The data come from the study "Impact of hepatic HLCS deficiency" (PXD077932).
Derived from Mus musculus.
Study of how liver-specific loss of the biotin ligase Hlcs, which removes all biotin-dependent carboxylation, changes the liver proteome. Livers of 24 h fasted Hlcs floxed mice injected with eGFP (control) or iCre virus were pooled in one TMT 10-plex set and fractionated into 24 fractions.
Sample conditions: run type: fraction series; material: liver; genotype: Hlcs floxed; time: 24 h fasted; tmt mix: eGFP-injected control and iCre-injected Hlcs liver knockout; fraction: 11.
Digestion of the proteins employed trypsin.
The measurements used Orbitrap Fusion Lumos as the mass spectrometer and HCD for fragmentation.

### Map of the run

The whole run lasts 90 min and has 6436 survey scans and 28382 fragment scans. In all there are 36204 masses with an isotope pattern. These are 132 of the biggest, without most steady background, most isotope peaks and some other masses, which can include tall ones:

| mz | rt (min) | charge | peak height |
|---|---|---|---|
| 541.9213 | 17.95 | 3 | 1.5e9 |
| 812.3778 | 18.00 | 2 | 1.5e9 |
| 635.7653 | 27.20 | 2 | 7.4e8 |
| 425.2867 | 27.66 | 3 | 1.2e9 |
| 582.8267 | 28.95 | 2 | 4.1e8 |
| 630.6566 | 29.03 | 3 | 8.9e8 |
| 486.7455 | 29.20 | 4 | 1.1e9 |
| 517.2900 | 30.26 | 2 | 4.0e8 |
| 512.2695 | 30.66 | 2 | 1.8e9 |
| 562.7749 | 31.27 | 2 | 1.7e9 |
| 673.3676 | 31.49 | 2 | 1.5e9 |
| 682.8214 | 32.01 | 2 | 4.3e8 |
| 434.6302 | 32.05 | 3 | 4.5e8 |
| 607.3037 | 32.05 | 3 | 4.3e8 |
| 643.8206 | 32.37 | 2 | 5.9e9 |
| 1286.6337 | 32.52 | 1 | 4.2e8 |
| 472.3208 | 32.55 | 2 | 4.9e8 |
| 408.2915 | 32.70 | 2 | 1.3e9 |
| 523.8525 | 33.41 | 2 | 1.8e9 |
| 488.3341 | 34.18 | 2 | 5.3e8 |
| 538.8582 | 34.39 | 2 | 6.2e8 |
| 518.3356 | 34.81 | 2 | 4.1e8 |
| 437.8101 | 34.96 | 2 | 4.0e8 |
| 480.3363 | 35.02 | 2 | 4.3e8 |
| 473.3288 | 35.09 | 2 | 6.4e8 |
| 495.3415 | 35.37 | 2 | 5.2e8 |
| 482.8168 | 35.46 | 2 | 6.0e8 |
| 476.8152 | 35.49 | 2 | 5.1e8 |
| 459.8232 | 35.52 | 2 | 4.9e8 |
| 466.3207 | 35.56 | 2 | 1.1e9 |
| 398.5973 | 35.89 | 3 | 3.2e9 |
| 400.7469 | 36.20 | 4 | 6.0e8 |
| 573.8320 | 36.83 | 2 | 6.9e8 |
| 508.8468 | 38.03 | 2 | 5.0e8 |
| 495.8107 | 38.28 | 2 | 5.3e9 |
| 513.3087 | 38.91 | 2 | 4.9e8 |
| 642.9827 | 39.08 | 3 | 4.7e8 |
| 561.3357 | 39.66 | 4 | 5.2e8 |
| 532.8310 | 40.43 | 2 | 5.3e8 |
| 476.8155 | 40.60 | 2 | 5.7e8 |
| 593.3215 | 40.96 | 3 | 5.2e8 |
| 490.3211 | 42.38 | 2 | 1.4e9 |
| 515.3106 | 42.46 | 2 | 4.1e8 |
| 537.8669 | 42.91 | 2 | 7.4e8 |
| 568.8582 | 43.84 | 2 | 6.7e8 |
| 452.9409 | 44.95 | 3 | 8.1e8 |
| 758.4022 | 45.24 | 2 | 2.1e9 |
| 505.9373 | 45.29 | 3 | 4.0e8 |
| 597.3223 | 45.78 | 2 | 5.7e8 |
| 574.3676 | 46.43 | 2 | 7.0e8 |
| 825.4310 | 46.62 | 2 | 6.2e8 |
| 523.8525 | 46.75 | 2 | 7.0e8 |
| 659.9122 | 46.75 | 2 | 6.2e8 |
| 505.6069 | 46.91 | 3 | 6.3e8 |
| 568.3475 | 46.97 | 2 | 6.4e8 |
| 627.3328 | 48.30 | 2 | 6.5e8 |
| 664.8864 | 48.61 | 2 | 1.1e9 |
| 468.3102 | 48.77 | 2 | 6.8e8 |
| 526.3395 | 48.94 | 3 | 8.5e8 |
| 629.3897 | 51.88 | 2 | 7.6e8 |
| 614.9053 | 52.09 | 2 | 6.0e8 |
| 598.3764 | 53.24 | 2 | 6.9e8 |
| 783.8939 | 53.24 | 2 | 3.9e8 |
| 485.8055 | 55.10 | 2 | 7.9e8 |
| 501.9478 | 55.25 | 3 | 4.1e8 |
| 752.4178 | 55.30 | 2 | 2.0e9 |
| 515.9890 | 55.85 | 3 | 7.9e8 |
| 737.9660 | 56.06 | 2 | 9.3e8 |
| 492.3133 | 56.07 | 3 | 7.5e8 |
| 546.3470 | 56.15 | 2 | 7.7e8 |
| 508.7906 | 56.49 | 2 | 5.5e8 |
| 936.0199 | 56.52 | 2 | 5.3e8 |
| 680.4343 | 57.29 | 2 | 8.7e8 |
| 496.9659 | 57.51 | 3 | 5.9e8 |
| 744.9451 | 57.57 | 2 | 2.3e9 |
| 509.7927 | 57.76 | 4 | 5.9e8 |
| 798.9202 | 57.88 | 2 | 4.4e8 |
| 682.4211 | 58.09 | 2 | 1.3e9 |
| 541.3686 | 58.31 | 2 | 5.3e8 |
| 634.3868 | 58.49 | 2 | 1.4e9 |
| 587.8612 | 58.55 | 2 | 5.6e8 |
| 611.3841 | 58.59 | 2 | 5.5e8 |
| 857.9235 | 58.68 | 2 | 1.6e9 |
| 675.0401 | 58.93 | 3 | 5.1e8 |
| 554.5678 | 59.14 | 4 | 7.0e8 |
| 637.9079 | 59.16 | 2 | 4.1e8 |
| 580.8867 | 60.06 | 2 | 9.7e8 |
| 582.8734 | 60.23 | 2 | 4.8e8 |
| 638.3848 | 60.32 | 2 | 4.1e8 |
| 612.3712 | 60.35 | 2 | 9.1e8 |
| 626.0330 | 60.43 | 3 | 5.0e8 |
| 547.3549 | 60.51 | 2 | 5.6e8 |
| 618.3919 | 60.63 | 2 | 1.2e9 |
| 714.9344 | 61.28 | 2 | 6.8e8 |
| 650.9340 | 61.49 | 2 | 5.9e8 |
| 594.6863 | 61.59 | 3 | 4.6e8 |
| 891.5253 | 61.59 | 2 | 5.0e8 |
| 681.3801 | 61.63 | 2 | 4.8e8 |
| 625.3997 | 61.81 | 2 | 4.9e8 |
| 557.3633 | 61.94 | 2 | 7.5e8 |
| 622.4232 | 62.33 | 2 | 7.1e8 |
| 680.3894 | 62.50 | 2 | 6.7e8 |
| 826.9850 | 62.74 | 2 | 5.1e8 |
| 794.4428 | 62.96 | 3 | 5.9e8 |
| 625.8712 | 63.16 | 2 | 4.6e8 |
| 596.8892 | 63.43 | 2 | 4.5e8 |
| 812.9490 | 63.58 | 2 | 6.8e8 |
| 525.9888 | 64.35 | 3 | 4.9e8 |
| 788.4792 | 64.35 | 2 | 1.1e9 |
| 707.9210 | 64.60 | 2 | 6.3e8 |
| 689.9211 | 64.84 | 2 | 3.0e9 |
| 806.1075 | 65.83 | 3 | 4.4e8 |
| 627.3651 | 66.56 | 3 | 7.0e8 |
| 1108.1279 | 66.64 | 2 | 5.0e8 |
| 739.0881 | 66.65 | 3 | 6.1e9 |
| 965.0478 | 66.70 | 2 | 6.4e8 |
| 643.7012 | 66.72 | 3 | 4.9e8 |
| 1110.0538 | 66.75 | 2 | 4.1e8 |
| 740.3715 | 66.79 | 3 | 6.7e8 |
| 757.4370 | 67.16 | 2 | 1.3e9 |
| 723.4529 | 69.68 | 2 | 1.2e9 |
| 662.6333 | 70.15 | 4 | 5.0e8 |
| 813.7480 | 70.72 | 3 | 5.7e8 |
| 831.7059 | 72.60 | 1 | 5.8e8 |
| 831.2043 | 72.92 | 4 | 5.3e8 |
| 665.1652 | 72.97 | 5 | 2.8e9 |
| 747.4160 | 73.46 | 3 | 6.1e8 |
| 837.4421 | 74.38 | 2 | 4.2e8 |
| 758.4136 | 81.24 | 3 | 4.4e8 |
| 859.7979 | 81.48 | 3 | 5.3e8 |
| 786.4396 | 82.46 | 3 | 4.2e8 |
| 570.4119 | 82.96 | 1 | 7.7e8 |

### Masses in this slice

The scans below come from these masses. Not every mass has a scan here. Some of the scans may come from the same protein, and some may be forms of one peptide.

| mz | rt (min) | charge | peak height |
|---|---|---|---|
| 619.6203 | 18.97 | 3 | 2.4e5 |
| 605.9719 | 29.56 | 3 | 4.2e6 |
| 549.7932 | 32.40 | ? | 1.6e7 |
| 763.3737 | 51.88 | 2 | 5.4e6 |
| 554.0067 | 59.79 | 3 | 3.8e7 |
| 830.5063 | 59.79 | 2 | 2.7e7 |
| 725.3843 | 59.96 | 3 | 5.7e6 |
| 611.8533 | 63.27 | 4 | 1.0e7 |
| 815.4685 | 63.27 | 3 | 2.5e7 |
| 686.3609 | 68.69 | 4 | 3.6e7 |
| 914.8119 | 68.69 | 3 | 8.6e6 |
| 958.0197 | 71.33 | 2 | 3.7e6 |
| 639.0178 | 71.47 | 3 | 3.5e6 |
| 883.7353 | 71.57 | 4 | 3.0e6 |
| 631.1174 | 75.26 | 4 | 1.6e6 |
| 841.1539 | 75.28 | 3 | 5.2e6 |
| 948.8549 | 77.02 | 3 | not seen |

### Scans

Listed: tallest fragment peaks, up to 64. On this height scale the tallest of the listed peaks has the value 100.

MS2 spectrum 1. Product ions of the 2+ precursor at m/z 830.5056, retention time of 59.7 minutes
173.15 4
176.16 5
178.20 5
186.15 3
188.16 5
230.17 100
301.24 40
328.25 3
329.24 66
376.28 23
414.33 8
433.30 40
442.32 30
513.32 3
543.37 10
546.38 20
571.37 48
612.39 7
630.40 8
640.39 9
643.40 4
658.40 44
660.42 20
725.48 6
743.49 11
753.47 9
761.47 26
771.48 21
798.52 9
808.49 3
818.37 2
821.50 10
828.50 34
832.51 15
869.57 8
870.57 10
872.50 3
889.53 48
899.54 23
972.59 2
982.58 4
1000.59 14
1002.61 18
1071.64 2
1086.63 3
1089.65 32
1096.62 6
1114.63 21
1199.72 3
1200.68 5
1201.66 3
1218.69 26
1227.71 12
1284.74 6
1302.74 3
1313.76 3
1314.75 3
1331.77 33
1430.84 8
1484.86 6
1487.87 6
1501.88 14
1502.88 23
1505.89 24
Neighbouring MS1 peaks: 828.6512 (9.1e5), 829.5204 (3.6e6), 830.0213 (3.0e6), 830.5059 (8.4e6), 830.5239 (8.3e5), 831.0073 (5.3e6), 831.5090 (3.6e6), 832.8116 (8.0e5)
Matched peaks:
ion	m/z
y1 +K(+229.16)	376.28
y2 +G	433.30
y3 +L	546.38
y4 +N	660.42
y5 +T	761.47
y6 +A	832.51
y7 +G	889.53
y8 +L	1002.61
y9 +S	1089.65
y10 +E	1218.69
y11 +I	1331.77
b1 +(+229.16)-V	329.24
b2 +I	442.32
b3 +E	571.37
b4 +S	658.40
b5 +L	771.48
b6 +G	828.50
b7 +A	899.54
b8 +T	1000.59
b9 +N	1114.63
b10 +L	1227.71
b11 +G	1284.74
y4-NH3	643.40
y7-NH3	872.50
y9-H2O	1071.64
y10-H2O	1200.68
y10-NH3	1201.66
y11-H2O	1313.76
y11-NH3	1314.75
b4-H2O	640.39
b5-H2O	753.47
b8-H2O	982.58
b9-H2O	1096.62
a1	301.24
a2	414.33
a3	543.37
a4	630.40
a5	743.49
a8	972.59
a9	1086.63
a10	1199.72
precursor-H2O^2+	821.50
tag ion	230.17
Best hit: (+229.16)-VIESLGATNLGK(+229.16) [99%]

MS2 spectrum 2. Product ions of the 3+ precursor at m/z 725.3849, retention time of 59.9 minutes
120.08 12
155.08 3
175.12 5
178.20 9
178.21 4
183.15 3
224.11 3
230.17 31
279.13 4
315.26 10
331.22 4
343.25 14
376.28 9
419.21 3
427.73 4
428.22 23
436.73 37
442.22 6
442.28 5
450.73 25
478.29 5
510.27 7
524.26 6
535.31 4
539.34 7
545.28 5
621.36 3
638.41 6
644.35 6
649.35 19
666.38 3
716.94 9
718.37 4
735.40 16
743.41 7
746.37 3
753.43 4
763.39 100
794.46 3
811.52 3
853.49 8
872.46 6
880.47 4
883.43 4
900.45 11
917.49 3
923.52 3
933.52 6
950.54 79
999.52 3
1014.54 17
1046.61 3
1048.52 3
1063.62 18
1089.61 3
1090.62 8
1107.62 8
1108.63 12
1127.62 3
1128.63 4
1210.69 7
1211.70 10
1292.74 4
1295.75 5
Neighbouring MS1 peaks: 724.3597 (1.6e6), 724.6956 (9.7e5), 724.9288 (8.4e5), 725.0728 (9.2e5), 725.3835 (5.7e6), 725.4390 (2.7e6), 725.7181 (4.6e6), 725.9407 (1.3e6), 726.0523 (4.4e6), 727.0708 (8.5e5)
Matched peaks:
ion	m/z
y1 +R	175.12
y4 +GPL	442.28
y9	917.49
y10 +P	1014.54
y11 +L	1127.62
b1 +(+229.16)-T	331.22
b2 +F	478.29
b3 +G	535.31
b4 +N	649.35
b5 +N	763.39
b6 +H	900.45
b6^2+	450.73
b7^2+ +F	524.26
y9-CH4SO	853.49
y10-CH4SO	950.54
y11-CH4SO	1063.62
y12-CH4SO	1210.69
b5-NH3	746.37
b6-NH3	883.43
b6-NH3^2+	442.22
a4	621.36
a5	735.40
a6	872.46
imm. F	120.08
tag ion	230.17
y11 M+1	1128.63
y12-CH4SO M+1	1211.70
Best hit: (+229.16)-TFGNNHFLPGASLM(+15.99)GPLR [99%]

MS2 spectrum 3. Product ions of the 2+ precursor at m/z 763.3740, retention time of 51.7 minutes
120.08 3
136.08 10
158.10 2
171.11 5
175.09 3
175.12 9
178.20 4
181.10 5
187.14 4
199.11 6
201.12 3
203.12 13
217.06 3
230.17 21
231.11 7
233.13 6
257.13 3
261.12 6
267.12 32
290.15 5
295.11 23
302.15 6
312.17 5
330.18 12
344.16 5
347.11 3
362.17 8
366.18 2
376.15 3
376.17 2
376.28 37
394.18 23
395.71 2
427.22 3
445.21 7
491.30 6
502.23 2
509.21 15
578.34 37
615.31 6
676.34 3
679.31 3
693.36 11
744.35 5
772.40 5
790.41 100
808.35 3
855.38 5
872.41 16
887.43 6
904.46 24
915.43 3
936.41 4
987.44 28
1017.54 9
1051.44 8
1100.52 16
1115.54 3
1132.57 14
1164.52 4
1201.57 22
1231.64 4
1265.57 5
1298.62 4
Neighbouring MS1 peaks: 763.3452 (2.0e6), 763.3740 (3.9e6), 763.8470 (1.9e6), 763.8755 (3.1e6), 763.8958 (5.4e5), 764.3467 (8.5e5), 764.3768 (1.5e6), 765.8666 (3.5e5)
Matched peaks:
ion	m/z
y1 +K(+229.16)	376.28
y2 +D	491.30
y3 +S	578.34
y4 +D	693.36
y5 +P	790.41
y5^2+	395.71
y6 +N	904.46
y7 +L	1017.54
y8 +D	1132.57
y9 +V	1231.64
b2 +M(+15.99)F	295.11
b3 +V	394.18
b4 +D	509.21
y4-NH3	676.34
y5-H2O	772.40
y6-NH3	887.43
y8-NH3	1115.54
b2-CH4SO	231.11
b3-CH4SO	330.18
b3-H2O	376.17
b4-CH4SO	445.21
a2	267.12
a3	366.18
FVD internal	362.17
imm. F	120.08
tag ion	230.17
Best hit: M(+15.99)FVDLNPDSDK(+229.16) [99%]

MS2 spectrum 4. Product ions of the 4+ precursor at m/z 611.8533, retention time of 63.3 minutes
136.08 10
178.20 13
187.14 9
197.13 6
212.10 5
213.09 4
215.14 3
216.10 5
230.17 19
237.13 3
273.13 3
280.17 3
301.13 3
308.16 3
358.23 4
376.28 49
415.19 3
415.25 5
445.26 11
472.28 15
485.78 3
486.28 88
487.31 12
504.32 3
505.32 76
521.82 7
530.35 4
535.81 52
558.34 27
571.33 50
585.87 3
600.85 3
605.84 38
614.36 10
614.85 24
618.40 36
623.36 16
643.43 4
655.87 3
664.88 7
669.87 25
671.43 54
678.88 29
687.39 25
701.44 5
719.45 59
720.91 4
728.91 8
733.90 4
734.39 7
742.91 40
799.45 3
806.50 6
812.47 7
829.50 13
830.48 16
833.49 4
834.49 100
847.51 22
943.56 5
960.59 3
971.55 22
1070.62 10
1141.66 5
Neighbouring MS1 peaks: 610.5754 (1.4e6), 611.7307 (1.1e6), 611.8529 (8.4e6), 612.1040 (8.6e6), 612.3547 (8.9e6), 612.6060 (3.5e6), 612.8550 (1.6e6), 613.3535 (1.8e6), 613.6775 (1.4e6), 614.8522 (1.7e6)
Matched peaks:
ion	m/z
y1 +K(+229.16)	376.28
y2 +E	505.32
y3 +L	618.40
y4 +T	719.45
y5 +Q	847.51
y6 +I	960.59
b1 +(+229.16)-Q	358.23
b2 +S	445.26
b3 +L	558.34
b4 +I	671.43
b5 +Y	834.49
b6 +H	971.55
b6^2+	486.28
b7 +V	1070.62
b7^2+	535.81
b8 +A	1141.66
b8^2+	571.33
b9^2+ +S	614.85
b10^2+ +Q	678.88
b11^2+ +Q	742.91
b12^2+ +I	799.45
y2-H2O	487.31
y4-H2O	701.44
y5-H2O	829.50
y5-NH3	830.48
y5-H2O^2+	415.25
y6-NH3^2+	472.28
y11-NH3^2+	728.91
b9-H2O^2+	605.84
b10-H2O^2+	669.87
b11-H2O^2+	733.90
b11-NH3^2+	734.39
a3	530.35
a4	643.43
a5	806.50
a6	943.56
TL-CO internal	187.14
TL-H2O internal	197.13
TL internal	215.14
SQ internal	216.10
HV internal	237.13
YH-CO internal	273.13
YH internal	301.13
ASQQ internal	415.19
imm. Y	136.08
tag ion	230.17
Best hit: (+229.16)-QSLIYHVASQQIQTLEK(+229.16) [99%]

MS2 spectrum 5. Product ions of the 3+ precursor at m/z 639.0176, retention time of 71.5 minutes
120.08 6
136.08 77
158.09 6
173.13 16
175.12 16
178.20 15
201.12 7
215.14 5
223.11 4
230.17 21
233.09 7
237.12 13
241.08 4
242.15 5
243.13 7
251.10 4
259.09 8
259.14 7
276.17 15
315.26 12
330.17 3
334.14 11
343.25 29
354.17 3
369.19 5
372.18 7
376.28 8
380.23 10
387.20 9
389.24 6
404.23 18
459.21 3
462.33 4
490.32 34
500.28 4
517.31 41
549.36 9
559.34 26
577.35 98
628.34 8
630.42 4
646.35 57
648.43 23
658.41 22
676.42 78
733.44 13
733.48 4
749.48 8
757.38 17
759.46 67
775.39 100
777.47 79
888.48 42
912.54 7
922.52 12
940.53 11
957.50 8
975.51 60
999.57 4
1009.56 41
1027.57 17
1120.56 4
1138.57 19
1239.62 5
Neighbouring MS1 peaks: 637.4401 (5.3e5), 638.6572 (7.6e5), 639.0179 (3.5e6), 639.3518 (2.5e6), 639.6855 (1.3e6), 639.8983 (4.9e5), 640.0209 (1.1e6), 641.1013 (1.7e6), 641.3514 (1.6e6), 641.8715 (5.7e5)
Matched peaks:
ion	m/z
y1 +R	175.12
y2 +T	276.17
y3 +Q	404.23
y4 +L	517.31
y5 +E	646.35
y6 +E	775.39
y7 +L	888.48
y8 +S	975.51
y9 +Y	1138.57
y10 +T	1239.62
b1 +(+229.16)-I	343.25
b2 +F	490.32
b3 +S	577.35
b4 +V	676.42
b5 +T	777.47
b6 +Y	940.53
b7 +S	1027.57
y1-NH3	158.09
y2-NH3	259.14
y3-NH3	387.20
y4-NH3	500.28
y5-H2O	628.34
y6-H2O	757.38
y8-H2O	957.50
y9-H2O	1120.56
b3-H2O	559.34
b4-H2O	658.41
b5-H2O	759.46
b6-H2O	922.52
b7-H2O	1009.56
a1	315.26
a2	462.33
a3	549.36
a4	648.43
a5	749.48
a6	912.54
a7	999.57
VT-CO internal	173.13
VT internal	201.12
LE-CO internal	215.14
YS-CO internal	223.11
YS-H2O internal	233.09
EE-H2O internal	241.08
LQ internal	242.15
LE internal	243.13
YS internal	251.10
EE internal	259.09
SLE internal	330.17
LEE-H2O internal	354.17
LEE internal	372.18
SLEE internal	459.21
imm. F	120.08
imm. Y	136.08
tag ion	230.17
Best hit: (+229.16)-IFSVTYSLEELQTR [99%]

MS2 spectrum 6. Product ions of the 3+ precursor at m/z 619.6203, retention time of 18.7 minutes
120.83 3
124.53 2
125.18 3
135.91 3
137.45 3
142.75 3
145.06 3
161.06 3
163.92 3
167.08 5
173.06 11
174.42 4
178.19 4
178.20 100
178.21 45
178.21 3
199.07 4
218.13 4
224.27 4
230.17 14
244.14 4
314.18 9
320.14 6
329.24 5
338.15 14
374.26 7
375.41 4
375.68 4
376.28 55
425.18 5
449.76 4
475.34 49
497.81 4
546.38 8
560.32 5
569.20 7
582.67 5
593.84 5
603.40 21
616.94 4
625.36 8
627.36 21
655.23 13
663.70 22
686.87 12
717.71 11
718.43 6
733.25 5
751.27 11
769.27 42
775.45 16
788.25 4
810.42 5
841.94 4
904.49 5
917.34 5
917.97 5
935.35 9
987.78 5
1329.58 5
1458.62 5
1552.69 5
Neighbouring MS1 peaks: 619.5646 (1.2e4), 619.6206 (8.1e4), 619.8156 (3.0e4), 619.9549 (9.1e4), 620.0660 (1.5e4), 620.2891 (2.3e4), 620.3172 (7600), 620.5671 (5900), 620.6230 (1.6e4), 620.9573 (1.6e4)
Matched peaks:
ion	m/z
y1 +K(+229.16)	376.28
y2 +V	475.34
y3 +A	546.38
y4 +G	603.40
y5 +D	718.43
y6 +G	775.45
y7 +E	904.49
b3 +EAH	338.15
b4 +S	425.18
b6 +DD	655.23
b7 +N	769.27
b3-H2O	320.14
b7-H2O	751.27
b9-H2O	935.35
tag ion	230.17
Best hit: EAHSDDNPSEGDGAVK(+229.16) [99%]

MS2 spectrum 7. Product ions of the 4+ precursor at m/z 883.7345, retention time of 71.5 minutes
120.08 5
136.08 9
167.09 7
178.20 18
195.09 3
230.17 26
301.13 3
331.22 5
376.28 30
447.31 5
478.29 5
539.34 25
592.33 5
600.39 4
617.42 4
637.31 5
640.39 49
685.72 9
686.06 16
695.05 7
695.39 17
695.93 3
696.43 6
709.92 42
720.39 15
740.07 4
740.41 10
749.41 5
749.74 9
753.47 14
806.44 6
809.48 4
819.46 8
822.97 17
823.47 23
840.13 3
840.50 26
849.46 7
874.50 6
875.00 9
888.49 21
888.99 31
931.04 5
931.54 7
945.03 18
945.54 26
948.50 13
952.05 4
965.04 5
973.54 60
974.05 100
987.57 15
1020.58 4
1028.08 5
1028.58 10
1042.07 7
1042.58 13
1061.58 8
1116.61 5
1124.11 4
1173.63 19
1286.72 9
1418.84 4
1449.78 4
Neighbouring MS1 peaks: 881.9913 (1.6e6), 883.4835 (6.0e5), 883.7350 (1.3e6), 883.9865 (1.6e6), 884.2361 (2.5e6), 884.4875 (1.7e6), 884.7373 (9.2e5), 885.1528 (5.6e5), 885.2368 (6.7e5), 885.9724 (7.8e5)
Matched peaks:
ion	m/z
y1 +K(+229.16)	376.28
y2 +Y	539.34
y3 +T	640.39
y4 +I	753.47
y5 +S	840.50
y6 +F	987.57
y7 +E	1116.61
y8 +G	1173.63
y9 +L	1286.72
y10 +Y	1449.78
b1 +(+229.16)-T	331.22
b2 +F	478.29
b3 +N	592.33
b4 +Q	720.39
b5 +V	819.46
b6 +E	948.50
b7 +I	1061.58
b8 +K(+229.16)	1418.84
b8^2+	709.92
b10^2+ +PE	822.97
b11^2+ +M	888.49
b12^2+ +I	945.03
b13^2+ +G	973.54
b14^2+ +H	1042.07
b14^3+	695.05
b15^3+ +Y	749.41
y5-NH3	823.47
b13-NH3^2+	965.04
GH-CO internal	167.09
GH internal	195.09
HY internal	301.13
EIK(+229.16) internal	600.39
imm. F	120.08
imm. Y	136.08
tag ion	230.17
b15^3+ M+1	749.74
b11^2+ M+1	888.99
b12^2+ M+1	945.54
b13^2+ M+1	974.05
b14^2+ M+1	1042.58
Best hit: (+229.16)-TFNQVEIK(+229.16)PEMIGHYLGEFSITYK(+229.16) [99%]

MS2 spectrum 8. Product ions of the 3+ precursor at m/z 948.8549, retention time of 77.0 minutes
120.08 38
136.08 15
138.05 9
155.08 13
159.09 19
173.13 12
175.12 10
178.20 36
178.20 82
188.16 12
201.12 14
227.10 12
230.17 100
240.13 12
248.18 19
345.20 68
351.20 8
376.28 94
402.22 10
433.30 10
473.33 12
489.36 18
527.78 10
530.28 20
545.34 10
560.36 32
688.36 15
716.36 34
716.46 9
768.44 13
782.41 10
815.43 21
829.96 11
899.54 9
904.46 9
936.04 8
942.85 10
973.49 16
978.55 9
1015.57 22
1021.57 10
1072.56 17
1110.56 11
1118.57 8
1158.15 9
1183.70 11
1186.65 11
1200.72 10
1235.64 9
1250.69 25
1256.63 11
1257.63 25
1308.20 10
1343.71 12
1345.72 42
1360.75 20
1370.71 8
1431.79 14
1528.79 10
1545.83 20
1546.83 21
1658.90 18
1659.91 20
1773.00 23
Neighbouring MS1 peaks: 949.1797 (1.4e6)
Matched peaks:
ion	m/z
y1 +K(+229.16)	376.28
y3 +PS	560.36
y4 +R	716.46
y8	1200.72
y9 +C(+57.02)	1360.75
y10 +A	1431.79
y11 +N	1545.83
y12 +L	1658.90
y12^2+	829.96
y14^2+ +VL	936.04
b1 +(+229.16)-N(+0.98)	345.20
b2 +G	402.22
b3 +Q	530.28
b4 +W	716.36
b5 +V	815.43
b7 +GT	973.49
b8 +V	1072.56
y8-NH3	1183.70
y9-NH3	1343.71
y11-NH3	1528.79
a4	688.36
precursor-NH3^3+	942.85
imm. W	159.09
tag ion	230.17
y11 M+1	1546.83
y12 M+1	1659.91
Best hit: (+229.16)-N(+0.98)GQWVGTVLLNAC(+57.02)EIIERPSK(+229.16) selected as M+1 [85%]

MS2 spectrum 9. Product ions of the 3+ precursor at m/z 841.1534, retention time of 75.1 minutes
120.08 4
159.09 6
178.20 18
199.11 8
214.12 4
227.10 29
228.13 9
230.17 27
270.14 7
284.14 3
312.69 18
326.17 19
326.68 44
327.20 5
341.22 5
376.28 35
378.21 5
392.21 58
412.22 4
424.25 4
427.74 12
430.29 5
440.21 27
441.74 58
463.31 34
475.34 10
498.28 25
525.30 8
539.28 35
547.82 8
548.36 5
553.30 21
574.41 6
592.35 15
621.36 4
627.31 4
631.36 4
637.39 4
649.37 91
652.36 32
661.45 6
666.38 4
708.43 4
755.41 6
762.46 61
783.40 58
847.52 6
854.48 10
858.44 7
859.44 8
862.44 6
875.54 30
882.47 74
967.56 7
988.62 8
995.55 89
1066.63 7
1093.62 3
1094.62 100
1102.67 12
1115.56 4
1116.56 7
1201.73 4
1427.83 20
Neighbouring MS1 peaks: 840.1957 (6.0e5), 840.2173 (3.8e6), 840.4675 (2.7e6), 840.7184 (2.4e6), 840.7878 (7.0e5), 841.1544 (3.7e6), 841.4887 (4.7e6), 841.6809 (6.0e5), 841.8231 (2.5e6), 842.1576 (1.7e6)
Matched peaks:
ion	m/z
y1 +K(+229.16)	376.28
y2 +S	463.31
y3 +E	592.35
y4 +G	649.37
y5 +L	762.46
y6 +L	875.54
y7 +L	988.62
y8 +N	1102.67
y9 +V	1201.73
y11 +PE	1427.83
b2 +(+229.16)-GH	424.25
b3 +D	539.28
b3^2+	270.14
b4 +I	652.36
b4^2+	326.68
b5 +M	783.40
b5^2+	392.21
b6 +V	882.47
b6^2+	441.74
b7 +L	995.55
b7^2+	498.28
b8 +V	1094.62
b8^2+	547.82
y4-H2O	631.36
a5	755.41
a6	854.48
a7	967.56
a8	1066.63
PE-CO internal	199.11
VN internal	214.12
PE internal	227.10
NL internal	228.13
VPE internal	326.17
VNL internal	327.20
NLL internal	341.22
PEVN internal	440.21
PEVNL internal	553.30
PEVNLL internal	666.38
tag ion	230.17
Best hit: (+229.16)-GHDIMVLVPEVNLLLGESK(+229.16) [99%]

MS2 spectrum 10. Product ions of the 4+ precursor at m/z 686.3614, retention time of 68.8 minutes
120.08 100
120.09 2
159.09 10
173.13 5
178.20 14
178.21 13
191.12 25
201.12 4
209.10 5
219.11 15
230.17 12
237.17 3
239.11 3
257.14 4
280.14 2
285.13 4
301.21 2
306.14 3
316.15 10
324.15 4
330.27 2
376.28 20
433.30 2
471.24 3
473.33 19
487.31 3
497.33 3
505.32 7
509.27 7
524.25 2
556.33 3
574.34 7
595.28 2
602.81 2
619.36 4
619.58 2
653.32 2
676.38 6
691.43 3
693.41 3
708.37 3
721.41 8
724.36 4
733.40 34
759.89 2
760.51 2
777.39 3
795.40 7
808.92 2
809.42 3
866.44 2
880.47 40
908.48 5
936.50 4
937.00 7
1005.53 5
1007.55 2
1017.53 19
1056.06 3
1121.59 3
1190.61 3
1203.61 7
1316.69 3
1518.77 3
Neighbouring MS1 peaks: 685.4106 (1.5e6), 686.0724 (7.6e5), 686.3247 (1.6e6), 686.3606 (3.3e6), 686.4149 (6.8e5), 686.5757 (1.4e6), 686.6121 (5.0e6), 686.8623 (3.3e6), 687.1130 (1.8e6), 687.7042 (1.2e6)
Matched peaks:
ion	m/z
y1 +K(+229.16)	376.28
y2 +E	505.32
y3 +N	619.36
y4 +G	676.38
y5 +G	733.40
y6 +F	880.47
y7 +H	1017.53
y7^2+	509.27
y8 +W	1203.61
y9 +L	1316.69
y12^2+ +VNS	808.92
y15^2+ +AAL	936.50
b2 +FA	219.11
b3 +S	306.14
y2-H2O	487.31
a2	191.12
SL-CO internal	173.13
SL internal	201.12
HA internal	209.10
TH internal	239.11
HF-CO internal	257.14
HAA internal	280.14
HF internal	285.13
SLD internal	316.15
WH internal	324.15
imm. F	120.08
imm. W	159.09
tag ion	230.17
y12^2+ M+1	809.42
y15^2+ M+1	937.00
Best hit: FASLDVTHAALVNSLWHFGGNEK(+229.16) [99%]

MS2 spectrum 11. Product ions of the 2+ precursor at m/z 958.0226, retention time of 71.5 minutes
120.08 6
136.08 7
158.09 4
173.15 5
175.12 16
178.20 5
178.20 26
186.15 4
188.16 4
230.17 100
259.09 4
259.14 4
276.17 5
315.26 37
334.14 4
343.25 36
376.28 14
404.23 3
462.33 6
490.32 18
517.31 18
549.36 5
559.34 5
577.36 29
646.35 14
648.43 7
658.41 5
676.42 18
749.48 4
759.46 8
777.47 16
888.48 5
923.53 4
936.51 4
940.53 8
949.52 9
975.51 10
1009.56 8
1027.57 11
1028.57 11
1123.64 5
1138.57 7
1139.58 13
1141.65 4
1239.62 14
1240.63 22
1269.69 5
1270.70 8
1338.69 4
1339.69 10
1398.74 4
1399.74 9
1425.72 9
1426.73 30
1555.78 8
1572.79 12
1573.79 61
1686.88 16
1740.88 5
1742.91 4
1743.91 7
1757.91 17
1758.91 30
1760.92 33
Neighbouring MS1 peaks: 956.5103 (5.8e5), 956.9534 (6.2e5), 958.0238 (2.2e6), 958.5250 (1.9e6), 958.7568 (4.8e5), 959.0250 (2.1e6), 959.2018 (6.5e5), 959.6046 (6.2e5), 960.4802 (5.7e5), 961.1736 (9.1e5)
Same neutral mass as scan 5, at another charge and at about the same time. Shared peaks include that scan's y2, y3, y4, y5, y7, y8, y9 and y10.
Matched peaks:
ion	m/z
y1 +R	175.12
y2 +T	276.17
y3 +Q	404.23
y4 +L	517.31
y5 +E	646.35
y7 +LE	888.48
y8 +S	975.51
y9 +Y	1138.57
y10 +T	1239.62
y11 +V	1338.69
y12 +S	1425.72
y13 +F	1572.79
b1 +(+229.16)-I	343.25
b2 +F	490.32
b3 +S	577.36
b4 +V	676.42
b5 +T	777.47
b6 +Y	940.53
b7 +S	1027.57
b9 +LE	1269.69
b10 +E	1398.74
y1-NH3	158.09
y2-NH3	259.14
y13-NH3	1555.78
b3-H2O	559.34
b4-H2O	658.41
b5-H2O	759.46
b7-H2O	1009.56
a1	315.26
a2	462.33
a3	549.36
a4	648.43
a5	749.48
EE internal	259.09
imm. F	120.08
imm. Y	136.08
tag ion	230.17
b7 M+1	1028.57
b9 M+1	1270.70
Best hit: (+229.16)-IFSVTYSLEELQTR [99%]

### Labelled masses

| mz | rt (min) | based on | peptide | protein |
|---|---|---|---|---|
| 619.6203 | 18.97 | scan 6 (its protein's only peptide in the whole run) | EAHSDDNPSEGDGAVK(+229.16) | Arhgef12 (rests on one peptide) |
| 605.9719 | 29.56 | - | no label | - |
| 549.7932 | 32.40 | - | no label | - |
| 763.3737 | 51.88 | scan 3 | M(+15.99)FVDLNPDSDK(+229.16) | Gna11 (or a close relative) |
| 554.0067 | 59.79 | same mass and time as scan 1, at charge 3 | (+229.16)-VIESLGATNLGK(+229.16) | Keg1 |
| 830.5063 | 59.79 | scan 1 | (+229.16)-VIESLGATNLGK(+229.16) | Keg1 |
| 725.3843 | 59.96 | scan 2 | (+229.16)-TFGNNHFLPGASLM(+15.99)GPLR | Ugt1a6 |
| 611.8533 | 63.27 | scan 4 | (+229.16)-QSLIYHVASQQIQTLEK(+229.16) | Keg1 |
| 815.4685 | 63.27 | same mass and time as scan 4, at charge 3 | (+229.16)-QSLIYHVASQQIQTLEK(+229.16) | Keg1 |
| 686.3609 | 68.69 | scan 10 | FASLDVTHAALVNSLWHFGGNEK(+229.16) | Keg1 |
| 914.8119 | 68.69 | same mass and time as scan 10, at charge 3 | FASLDVTHAALVNSLWHFGGNEK(+229.16) | Keg1 |
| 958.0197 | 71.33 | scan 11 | (+229.16)-IFSVTYSLEELQTR | Ugt1a6 |
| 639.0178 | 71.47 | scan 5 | (+229.16)-IFSVTYSLEELQTR | Ugt1a6 |
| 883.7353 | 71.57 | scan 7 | (+229.16)-TFNQVEIK(+229.16)PEMIGHYLGEFSITYK(+229.16) | Rps15 |
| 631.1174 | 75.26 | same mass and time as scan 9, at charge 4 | (+229.16)-GHDIMVLVPEVNLLLGESK(+229.16) | Ugt1a6 |
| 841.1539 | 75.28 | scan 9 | (+229.16)-GHDIMVLVPEVNLLLGESK(+229.16) | Ugt1a6 |
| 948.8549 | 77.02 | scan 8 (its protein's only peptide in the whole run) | (+229.16)-N(+0.98)GQWVGTVLLNAC(+57.02)EIIERPSK(+229.16) selected as M+1 | Osbpl8 (rests on one peptide) |

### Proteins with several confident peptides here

- Scans 1, 4 and 10: 3 peptides of Glycine N-acyltransferase-like protein Keg1 (Keg1, Q9DCY0). These scans cover residues 113-124, 169-191 and 239-255 of its 295 residues.
- Scans 2, 5, 9 and 11: 3 peptides of UDP-glucuronosyltransferase 1A6 (Ugt1a6, Q64435). These scans cover residues 53-71, 77-90 and 93-110 of its 531 residues.